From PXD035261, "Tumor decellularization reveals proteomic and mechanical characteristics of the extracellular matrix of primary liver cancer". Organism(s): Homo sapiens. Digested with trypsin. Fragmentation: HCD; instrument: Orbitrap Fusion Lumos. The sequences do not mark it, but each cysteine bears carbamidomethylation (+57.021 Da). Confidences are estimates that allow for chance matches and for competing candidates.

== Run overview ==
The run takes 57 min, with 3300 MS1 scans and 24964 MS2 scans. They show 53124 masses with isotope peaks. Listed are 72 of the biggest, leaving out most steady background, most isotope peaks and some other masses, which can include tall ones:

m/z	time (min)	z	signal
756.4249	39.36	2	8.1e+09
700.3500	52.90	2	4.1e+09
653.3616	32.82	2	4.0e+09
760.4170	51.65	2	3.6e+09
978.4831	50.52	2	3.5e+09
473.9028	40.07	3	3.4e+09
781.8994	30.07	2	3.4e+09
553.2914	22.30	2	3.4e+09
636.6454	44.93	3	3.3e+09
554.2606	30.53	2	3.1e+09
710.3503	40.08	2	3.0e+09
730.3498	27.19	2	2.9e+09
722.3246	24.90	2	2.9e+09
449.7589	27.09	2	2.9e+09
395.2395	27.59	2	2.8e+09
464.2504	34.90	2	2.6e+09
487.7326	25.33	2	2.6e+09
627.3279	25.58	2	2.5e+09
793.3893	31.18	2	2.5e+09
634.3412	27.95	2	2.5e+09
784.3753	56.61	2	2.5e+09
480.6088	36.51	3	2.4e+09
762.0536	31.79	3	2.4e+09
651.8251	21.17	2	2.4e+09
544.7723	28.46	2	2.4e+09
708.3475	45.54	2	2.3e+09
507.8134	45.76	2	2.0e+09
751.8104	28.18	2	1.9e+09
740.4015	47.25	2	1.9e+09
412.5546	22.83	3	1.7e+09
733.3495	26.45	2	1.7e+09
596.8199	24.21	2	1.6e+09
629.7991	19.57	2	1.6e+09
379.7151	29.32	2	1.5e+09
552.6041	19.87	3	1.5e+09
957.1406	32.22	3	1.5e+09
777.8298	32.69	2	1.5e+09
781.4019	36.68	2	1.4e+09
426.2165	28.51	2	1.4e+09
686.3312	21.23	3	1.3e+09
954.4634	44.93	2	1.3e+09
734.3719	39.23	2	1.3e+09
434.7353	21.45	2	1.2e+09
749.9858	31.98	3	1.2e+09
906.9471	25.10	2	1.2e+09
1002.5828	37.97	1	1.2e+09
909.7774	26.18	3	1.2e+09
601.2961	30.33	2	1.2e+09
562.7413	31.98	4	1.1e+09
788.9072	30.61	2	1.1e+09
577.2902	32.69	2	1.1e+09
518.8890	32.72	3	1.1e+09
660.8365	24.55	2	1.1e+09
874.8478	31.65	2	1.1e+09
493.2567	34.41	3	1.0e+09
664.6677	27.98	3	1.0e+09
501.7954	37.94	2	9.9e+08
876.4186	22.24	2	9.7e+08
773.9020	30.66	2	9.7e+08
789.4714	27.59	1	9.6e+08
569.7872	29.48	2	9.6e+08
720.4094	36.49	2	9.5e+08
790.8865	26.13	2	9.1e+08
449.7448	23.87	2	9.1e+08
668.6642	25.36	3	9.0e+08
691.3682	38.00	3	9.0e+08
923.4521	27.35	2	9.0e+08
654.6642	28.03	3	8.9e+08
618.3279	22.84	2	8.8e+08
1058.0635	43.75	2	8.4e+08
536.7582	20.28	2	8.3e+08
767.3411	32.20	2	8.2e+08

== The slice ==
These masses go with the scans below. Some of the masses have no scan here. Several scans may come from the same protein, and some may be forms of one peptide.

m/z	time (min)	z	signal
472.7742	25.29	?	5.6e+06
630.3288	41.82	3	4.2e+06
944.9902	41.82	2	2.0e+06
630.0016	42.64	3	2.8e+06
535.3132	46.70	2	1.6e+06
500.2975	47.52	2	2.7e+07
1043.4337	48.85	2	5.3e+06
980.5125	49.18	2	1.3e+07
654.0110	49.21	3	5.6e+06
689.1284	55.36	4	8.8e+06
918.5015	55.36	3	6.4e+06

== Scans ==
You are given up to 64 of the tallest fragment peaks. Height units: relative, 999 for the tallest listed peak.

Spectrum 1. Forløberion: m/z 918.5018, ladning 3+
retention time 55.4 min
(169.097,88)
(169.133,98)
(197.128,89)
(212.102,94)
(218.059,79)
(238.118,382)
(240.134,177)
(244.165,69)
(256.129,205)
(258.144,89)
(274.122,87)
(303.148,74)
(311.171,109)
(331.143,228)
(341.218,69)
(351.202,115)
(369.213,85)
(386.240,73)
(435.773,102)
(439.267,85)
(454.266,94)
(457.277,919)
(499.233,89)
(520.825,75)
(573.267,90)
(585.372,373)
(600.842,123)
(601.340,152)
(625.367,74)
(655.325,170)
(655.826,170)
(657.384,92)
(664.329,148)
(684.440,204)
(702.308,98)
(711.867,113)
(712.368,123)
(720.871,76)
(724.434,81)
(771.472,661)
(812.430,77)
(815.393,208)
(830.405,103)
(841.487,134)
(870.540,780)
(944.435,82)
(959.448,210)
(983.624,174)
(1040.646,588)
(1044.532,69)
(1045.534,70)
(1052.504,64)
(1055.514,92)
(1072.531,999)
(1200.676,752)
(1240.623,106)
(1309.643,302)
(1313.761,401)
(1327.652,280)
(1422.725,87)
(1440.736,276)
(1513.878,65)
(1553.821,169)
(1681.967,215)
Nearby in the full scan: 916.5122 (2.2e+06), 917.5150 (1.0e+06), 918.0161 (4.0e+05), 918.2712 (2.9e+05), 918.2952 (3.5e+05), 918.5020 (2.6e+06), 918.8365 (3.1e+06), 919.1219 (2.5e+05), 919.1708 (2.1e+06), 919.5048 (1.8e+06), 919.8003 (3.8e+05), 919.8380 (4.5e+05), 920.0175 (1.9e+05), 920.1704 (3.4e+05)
Putative peptide: KEPVFNDELPASILCGIVSVKPNVK [99%]
Source protein: Flavin-containing monooxygenase 3 (FMO3, P31513)
Fragment matches:
y4 457.277
y5 585.372
y6 684.440
y7 771.472
y7^2+ 386.240
y8 870.540
y8^2+ 435.773
y9 983.624
y10 1040.646
y10^2+ 520.825
y11 1200.676
y11^2+ 600.842
y12 1313.761
y12^2+ 657.384
y14 1513.878
y16 1681.967
y16^2+ 841.487
b2 258.144
b4 454.266
b5 601.340
b7 830.405
b8 959.448
b9 1072.531
b11 1240.623
b12 1327.652
b12^2+ 664.329
b13 1440.736
b13^2+ 720.871
b14 1553.821
y4-H2O 439.267
b2-H2O 240.134
b3-H2O^2+ 169.097
b9-NH3 1055.514
b12-H2O 1309.643
b12-H2O^2+ 655.325
b13-H2O 1422.725
b13-H2O^2+ 711.867
a9 1044.532
int PV-CO 169.133
int PV 197.128
int PN 212.102
int CG 218.059
int PAS-H2O 238.118
int PAS 256.129
int LC 274.122
int PNV 311.171
int LCG 331.143
int LPAS 369.213
int PVFND 573.267
int PVFNDE 702.308
b12-H2O^2+ isotope 655.826
b13-H2O^2+ isotope 712.368
a9 isotope 1045.534

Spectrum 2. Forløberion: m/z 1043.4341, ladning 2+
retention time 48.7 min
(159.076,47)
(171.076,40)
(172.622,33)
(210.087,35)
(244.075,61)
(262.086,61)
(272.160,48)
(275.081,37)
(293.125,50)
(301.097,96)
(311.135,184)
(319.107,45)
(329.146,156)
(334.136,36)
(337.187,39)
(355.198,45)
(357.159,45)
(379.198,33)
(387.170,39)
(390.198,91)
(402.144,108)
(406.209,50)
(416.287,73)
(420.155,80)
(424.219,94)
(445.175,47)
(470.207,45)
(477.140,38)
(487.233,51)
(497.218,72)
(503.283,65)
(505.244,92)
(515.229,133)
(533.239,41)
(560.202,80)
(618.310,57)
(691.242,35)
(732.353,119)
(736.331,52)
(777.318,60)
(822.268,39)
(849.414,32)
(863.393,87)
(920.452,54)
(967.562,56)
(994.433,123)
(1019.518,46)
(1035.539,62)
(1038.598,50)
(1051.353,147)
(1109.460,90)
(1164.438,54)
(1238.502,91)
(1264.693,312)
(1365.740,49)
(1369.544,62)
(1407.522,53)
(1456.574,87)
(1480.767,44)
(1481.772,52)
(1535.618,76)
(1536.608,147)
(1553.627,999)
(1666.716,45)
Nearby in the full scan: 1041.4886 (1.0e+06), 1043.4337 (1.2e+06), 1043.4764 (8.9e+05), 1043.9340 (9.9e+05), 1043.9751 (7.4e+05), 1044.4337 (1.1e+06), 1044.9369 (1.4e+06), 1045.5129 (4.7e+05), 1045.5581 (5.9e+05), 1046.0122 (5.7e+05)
Putative peptide: GTCTLPSMEDMMNDINEK [99%]
Source protein: Flavin-containing monooxygenase 3 (FMO3, P31513)
Fragment matches:
y3 390.198
y4 503.283
y5 618.310
y6 732.353
y7 863.393
y8 994.433
y9 1109.460
y10 1238.502
y11 1369.544
y12 1456.574
y13 1553.627
y13^2+ 777.318
y14 1666.716
b2 159.076
b3 319.107
b4 420.155
b5 533.239
y13-H2O 1535.618
y13-NH3 1536.608
b3-H2O 301.097
b4-H2O 402.144
b5-H2O 515.229
a5 505.244
int TC-H2O 244.075
int TC 262.086
int PSME 445.175
int PSMED 560.202
int PSMEDM 691.242

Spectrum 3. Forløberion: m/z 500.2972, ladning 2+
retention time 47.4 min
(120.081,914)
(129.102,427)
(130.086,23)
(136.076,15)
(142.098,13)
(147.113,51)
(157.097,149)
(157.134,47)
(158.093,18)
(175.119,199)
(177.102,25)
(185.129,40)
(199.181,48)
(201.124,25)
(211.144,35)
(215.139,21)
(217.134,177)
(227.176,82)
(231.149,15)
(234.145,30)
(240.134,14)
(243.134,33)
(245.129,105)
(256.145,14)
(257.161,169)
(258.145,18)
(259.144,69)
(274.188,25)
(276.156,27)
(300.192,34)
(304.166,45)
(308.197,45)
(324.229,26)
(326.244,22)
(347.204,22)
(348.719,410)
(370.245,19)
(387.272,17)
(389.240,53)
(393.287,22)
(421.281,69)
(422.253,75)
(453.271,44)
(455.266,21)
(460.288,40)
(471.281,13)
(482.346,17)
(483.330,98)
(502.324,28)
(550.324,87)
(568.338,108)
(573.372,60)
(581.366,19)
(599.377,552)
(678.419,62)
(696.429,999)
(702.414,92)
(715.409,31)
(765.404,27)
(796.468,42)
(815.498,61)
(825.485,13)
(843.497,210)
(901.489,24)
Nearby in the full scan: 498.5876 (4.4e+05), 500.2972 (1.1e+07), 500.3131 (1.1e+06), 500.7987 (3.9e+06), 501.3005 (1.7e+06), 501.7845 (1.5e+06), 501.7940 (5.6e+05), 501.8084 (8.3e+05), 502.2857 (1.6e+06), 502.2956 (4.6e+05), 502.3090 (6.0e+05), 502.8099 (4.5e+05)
Putative peptide: GVFPPLLEK [99%]
Source protein: Flavin-containing monooxygenase 3 (FMO3, P31513)
Fragment matches:
y1 147.113
y2 276.156
y3 389.240
y4 502.324
y5 599.377
y5^2+ 300.192
y6 696.429
y6^2+ 348.719
y7 843.497
y7^2+ 422.253
b2 157.097
b3 304.166
y1-NH3 130.086
y2-H2O 258.145
y5-H2O 581.366
y6-H2O 678.419
y7-H2O 825.485
a2 129.102
int LL-CO 199.181
int PL 211.144
int LE-CO 215.139
int FP-CO 217.134
int LL 227.176
int LE 243.134
int FP 245.129
int PPL 308.197
int PLL 324.229
int PPLL 421.281
int PLLE 453.271
int FPPL 455.266
int PPLLE 550.324
imm. F 120.081
Probably mixed in: ALIEILATR (2+, m/z 500.31): y1 175.119, b2 185.129, y3 347.204, y4 460.288, y5 573.372, y6 702.414, y7 815.498

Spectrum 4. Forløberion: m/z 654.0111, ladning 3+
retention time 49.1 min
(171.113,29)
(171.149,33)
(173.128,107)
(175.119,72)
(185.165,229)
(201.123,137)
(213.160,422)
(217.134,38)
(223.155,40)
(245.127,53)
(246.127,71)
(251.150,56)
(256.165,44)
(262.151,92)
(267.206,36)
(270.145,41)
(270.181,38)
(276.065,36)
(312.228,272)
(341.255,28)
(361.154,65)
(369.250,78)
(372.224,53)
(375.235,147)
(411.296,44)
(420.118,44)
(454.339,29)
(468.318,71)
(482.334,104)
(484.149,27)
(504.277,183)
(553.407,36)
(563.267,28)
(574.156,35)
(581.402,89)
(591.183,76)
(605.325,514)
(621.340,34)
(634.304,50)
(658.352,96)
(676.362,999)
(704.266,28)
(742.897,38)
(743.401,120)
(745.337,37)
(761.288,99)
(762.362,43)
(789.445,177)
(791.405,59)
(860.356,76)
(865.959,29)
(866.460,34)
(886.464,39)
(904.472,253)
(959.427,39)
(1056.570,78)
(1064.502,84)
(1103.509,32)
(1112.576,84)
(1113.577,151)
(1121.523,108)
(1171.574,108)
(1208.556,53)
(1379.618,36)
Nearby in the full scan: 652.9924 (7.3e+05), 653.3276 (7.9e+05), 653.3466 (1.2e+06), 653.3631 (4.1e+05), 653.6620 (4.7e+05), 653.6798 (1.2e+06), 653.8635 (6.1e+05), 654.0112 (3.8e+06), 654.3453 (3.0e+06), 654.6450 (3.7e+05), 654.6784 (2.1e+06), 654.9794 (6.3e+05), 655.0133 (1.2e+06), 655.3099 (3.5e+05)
Putative peptide: VLVVGLGNSGCDIATELSR [99%]
Source protein: Flavin-containing monooxygenase 3 (FMO3, P31513)
Fragment matches:
y1 175.119
y2 262.151
y3 375.235
y4 504.277
y5 605.325
y6 676.362
y7 789.445
y8 904.472
y9 1064.502
y10 1121.523
y11 1208.556
y13 1379.618
b2 213.160
b3 312.228
b4 411.296
b5 468.318
b6 581.402
b12 1171.574
y2-NH3 245.127
y6-H2O 658.352
y8-H2O 886.464
y10-H2O 1103.509
a2 185.165
a6 553.407
int GL 171.113
int LS-CO 173.128
int LS 201.123
int VVG 256.165
int VGL 270.181
int CD 276.065
int LVVG 369.250
int SGCD 420.118

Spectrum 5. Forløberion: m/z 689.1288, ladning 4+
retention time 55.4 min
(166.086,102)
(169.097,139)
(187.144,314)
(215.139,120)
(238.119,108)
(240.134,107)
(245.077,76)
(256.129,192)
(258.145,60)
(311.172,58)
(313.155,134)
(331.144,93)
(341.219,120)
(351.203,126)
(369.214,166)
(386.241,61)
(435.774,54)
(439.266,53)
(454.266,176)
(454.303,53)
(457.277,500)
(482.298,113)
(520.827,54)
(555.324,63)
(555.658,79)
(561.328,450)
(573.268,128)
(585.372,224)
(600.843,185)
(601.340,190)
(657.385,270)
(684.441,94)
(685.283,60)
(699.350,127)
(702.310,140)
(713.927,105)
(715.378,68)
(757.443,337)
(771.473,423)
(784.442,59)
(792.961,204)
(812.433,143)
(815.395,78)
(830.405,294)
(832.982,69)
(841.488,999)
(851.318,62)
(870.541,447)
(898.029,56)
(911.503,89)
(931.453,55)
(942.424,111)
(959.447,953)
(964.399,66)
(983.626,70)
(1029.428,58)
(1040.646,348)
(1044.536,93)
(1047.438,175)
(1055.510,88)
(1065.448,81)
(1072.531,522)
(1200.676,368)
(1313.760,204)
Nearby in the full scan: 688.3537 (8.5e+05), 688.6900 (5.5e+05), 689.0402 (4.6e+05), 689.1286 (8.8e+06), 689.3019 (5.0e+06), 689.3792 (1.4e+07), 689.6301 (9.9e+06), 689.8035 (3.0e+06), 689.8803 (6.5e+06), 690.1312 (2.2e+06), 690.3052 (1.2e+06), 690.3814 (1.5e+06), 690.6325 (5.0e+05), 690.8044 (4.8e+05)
Same neutral mass as scan 1, at another charge and at about the same time. The peaks in common include scan 1's y9, y10, y10^2+, y11, y11^2+, y12, y12^2+ and y16^2+.
Putative peptide: KEPVFNDELPASILCGIVSVKPNVK [99%]
Source protein: Flavin-containing monooxygenase 3 (FMO3, P31513)
Fragment matches:
y4 457.277
y5 585.372
y6 684.441
y7 771.473
y7^2+ 386.241
y8 870.541
y8^2+ 435.774
y9 983.626
y10 1040.646
y10^2+ 520.827
y11 1200.676
y11^2+ 600.843
y12 1313.760
y12^2+ 657.385
y13^2+ 713.927
y14^2+ 757.443
y15^2+ 792.961
y16^2+ 841.488
y16^3+ 561.328
y17^2+ 898.029
b2 258.145
b4 454.266
b5 601.340
b6 715.378
b7 830.405
b8 959.447
b9 1072.531
y4-H2O 439.266
y15-NH3^2+ 784.442
y16-NH3^2+ 832.982
b2-H2O 240.134
b3-H2O^2+ 169.097
b8-NH3 942.424
b9-NH3 1055.510
a8 931.453
a9 1044.536
int PAS-H2O 238.119
int DE 245.077
int PAS 256.129
int PNV 311.172
int LCG 331.144
int LPAS 369.214
int PASIL 482.298
int PVFND 573.268
int PVFNDE 702.310

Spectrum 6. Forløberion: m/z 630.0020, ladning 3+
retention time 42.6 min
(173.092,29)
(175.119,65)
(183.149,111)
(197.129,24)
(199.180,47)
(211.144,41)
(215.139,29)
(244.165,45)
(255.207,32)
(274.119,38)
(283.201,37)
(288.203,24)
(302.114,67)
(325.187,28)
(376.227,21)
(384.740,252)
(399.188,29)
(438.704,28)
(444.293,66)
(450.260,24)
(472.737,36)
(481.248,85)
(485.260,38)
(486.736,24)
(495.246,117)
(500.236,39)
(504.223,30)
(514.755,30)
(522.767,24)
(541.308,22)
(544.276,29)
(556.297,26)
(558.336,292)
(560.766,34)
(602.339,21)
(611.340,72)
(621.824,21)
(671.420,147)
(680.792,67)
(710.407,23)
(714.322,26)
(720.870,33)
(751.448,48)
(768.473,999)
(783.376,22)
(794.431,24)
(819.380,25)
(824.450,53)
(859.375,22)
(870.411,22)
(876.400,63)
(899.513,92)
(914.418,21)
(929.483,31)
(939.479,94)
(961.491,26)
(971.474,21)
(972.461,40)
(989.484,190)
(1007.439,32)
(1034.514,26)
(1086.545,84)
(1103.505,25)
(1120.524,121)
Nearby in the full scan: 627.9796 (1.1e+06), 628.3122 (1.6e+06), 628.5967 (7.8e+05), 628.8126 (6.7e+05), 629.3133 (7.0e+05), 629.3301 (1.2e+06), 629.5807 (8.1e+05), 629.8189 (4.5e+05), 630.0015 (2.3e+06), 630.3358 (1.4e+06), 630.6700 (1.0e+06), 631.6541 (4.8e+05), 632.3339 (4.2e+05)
Putative peptide: FKHENYGLMPLNGVLR [99%]
Source protein: Flavin-containing monooxygenase 3 (FMO3, P31513)
Fragment matches:
y1 175.119
y2 288.203
y4 444.293
y5 558.336
y6 671.420
y7 768.473
y7^2+ 384.740
y8 899.513
y8^2+ 450.260
b6 819.380
b7 876.400
b7^2+ 438.704
b8 989.484
b8^2+ 495.246
b9 1120.524
b9^2+ 560.766
y5-NH3 541.308
y7-NH3 751.448
y7-NH3^2+ 376.227
b7-NH3 859.375
b8-H2O 971.474
b8-NH3 972.461
b8-NH3^2+ 486.736
b9-NH3 1103.505
a8 961.491
int PL-CO 183.149
int PL 211.144
int PLN 325.187

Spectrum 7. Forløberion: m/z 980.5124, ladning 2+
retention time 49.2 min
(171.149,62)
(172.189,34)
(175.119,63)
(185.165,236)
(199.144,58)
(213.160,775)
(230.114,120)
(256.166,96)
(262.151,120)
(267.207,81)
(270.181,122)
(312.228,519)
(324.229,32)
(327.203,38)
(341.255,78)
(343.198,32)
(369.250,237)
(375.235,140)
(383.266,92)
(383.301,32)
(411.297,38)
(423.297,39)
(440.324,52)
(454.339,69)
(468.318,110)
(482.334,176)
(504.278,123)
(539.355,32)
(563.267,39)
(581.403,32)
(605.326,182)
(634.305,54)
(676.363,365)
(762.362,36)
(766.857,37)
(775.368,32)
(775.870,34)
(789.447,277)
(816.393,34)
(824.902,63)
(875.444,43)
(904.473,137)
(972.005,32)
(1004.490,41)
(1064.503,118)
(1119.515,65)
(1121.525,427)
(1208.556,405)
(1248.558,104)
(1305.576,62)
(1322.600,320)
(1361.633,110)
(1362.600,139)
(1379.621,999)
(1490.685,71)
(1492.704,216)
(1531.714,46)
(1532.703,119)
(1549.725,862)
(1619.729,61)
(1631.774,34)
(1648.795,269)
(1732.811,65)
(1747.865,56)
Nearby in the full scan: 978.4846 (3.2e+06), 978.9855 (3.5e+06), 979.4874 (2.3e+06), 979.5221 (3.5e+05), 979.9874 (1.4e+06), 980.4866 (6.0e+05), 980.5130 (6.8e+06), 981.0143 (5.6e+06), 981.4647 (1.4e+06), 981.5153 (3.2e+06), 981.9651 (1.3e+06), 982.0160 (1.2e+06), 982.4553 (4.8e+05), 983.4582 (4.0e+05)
The same neutral mass as scan 4, in a different charge state and at about the same time. Recurring here: scan 4's y5, y6, y7, y8, y9, y10, y11 and y13.
Putative peptide: VLVVGLGNSGCDIATELSR [99%]
Source protein: Flavin-containing monooxygenase 3 (FMO3, P31513)
Fragment matches:
y1 175.119
y2 262.151
y3 375.235
y4 504.278
y5 605.326
y6 676.363
y7 789.447
y8 904.473
y9 1064.503
y10 1121.525
y11 1208.556
y12 1322.600
y13 1379.621
y14 1492.704
y15 1549.725
y15^2+ 775.368
y16 1648.795
y16^2+ 824.902
y17 1747.865
b2 213.160
b3 312.228
b4 411.297
b5 468.318
b6 581.403
y12-NH3 1305.576
y13-NH3 1362.600
y15-H2O 1531.714
y15-NH3 1532.703
y15-NH3^2+ 766.857
y16-NH3 1631.774
y16-NH3^2+ 816.393
a2 185.165
a4 383.301
a5 440.324
parent-NH3^2+ 972.005
int VV-CO 171.149
int VV 199.144
int VVG 256.166
int VGL 270.181
int VGLG 327.203
int LVVG 369.250
y15^2+ isotope 775.870
Probably mixed in: TQLEELEDELQATEDAK (2+, m/z 981.46): b2 230.114, b3 343.198, y5 563.267, y6 634.305, y7 762.362, y8 875.444, y9 1004.490, y10 1119.515, y11 1248.558, y13 1490.685, y14 1619.729, y15 1732.811

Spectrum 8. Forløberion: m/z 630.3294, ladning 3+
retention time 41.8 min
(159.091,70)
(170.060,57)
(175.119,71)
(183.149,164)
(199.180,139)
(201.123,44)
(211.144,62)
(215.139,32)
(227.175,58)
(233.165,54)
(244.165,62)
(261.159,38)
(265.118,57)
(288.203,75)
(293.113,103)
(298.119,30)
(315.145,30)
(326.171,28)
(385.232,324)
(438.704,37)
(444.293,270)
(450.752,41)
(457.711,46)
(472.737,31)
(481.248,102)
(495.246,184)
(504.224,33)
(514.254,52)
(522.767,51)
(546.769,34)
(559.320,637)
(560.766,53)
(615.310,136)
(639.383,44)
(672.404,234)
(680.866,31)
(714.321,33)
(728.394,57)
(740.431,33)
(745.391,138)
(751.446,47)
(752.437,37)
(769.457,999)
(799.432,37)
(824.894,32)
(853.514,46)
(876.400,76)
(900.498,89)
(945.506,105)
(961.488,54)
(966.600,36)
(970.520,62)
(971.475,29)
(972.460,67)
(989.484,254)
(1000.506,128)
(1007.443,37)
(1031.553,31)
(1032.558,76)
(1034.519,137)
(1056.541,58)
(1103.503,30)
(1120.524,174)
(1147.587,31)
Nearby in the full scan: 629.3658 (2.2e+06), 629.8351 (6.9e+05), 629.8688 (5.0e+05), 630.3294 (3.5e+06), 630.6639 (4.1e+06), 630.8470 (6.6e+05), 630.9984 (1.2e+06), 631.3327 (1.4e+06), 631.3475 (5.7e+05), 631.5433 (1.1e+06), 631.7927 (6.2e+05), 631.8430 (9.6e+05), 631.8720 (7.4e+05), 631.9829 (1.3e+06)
Against scan 6, this peptide measures about 0.98 Da heavier. Shared peaks include that scan's b7^2+, b8, b8^2+, b9, b9^2+, y1, y2 and y4. Moved by the same mass, divided by the ion's charge: scan 6's y5 to 559.320, y6 to 672.404, y7 to 769.457, y7^2+ to 385.232, y8 to 900.498.
Putative peptide: FKHENYGLMPLN[Deamidated]GVLR [99%]
Source protein: Flavin-containing monooxygenase 3 (FMO3, P31513)
Fragment matches:
y1 175.119
y2 288.203
y4 444.293
y5 559.320
y6 672.404
y7 769.457
y7^2+ 385.232
y8 900.498
y8^2+ 450.752
b7 876.400
b7^2+ 438.704
b8 989.484
b8^2+ 495.246
b9 1120.524
b9^2+ 560.766
y7-NH3 752.437
b8-H2O 971.475
b8-NH3 972.460
b9-NH3 1103.503
a8 961.488
int PL-CO 183.149
int PL 211.144
int PLN[Deamidated] 326.171

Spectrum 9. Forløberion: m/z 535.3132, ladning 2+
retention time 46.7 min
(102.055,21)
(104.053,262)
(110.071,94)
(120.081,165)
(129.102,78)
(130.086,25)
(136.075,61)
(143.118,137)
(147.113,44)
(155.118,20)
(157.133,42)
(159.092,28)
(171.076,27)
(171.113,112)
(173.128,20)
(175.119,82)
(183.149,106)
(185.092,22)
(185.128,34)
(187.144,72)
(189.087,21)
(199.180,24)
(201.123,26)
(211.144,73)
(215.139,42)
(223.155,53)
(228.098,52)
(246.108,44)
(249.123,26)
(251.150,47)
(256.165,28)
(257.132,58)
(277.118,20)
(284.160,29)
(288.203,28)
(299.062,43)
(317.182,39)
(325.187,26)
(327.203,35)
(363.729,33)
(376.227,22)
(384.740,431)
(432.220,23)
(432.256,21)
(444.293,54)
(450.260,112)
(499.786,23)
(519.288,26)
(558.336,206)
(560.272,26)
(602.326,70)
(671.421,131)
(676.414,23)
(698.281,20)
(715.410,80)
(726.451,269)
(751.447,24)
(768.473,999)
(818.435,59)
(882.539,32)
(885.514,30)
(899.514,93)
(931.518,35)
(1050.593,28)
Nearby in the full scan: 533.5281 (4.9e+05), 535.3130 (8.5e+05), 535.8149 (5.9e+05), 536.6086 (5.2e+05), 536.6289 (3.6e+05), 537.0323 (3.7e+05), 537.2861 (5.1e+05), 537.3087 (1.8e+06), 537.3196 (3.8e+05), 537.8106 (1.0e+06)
Against scan 6, the neutral mass is about 818.37 Da lighter. The peaks in common include scan 6's y2, y4, y5, y6, y7, y7^2+, y8 and y8^2+. Shifted by that mass: scan 6's b8 to 171.113 (b2 here).
Putative peptide: GLMPLNGVLR [99%]
Source protein: Flavin-containing monooxygenase 3 (FMO3, P31513)
Fragment matches:
y1 175.119
y2 288.203
y4 444.293
y5 558.336
y6 671.421
y7 768.473
y7^2+ 384.740
y8 899.514
y8^2+ 450.260
b2 171.113
y7-NH3 751.447
y7-NH3^2+ 376.227
a2 143.118
int PL-CO 183.149
int PL 211.144
int PLN 325.187
imm. M 104.053

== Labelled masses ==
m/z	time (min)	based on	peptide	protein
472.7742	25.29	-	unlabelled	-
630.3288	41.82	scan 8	FKHENYGLMPLN[Deamidated]GVLR	FMO3
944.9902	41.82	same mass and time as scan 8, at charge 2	FKHENYGLMPLN[Deamidated]GVLR	FMO3
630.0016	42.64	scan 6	FKHENYGLMPLNGVLR	FMO3
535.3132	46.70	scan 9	GLMPLNGVLR	FMO3
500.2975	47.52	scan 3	GVFPPLLEK	FMO3
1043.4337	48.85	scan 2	GTCTLPSMEDMMNDINEK	FMO3
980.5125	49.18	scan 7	VLVVGLGNSGCDIATELSR	FMO3
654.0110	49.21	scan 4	VLVVGLGNSGCDIATELSR	FMO3
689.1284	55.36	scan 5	KEPVFNDELPASILCGIVSVKPNVK	FMO3
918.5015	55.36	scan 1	KEPVFNDELPASILCGIVSVKPNVK	FMO3

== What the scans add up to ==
- Scans 1, 2, 3, 4, 5, 6, 7, 8 and 9: 6 peptides of Flavin-containing monooxygenase 3 (FMO3, P31513). These scans cover residues 187-205, 264-304, 355-363 and 395-412 of its 532 residues.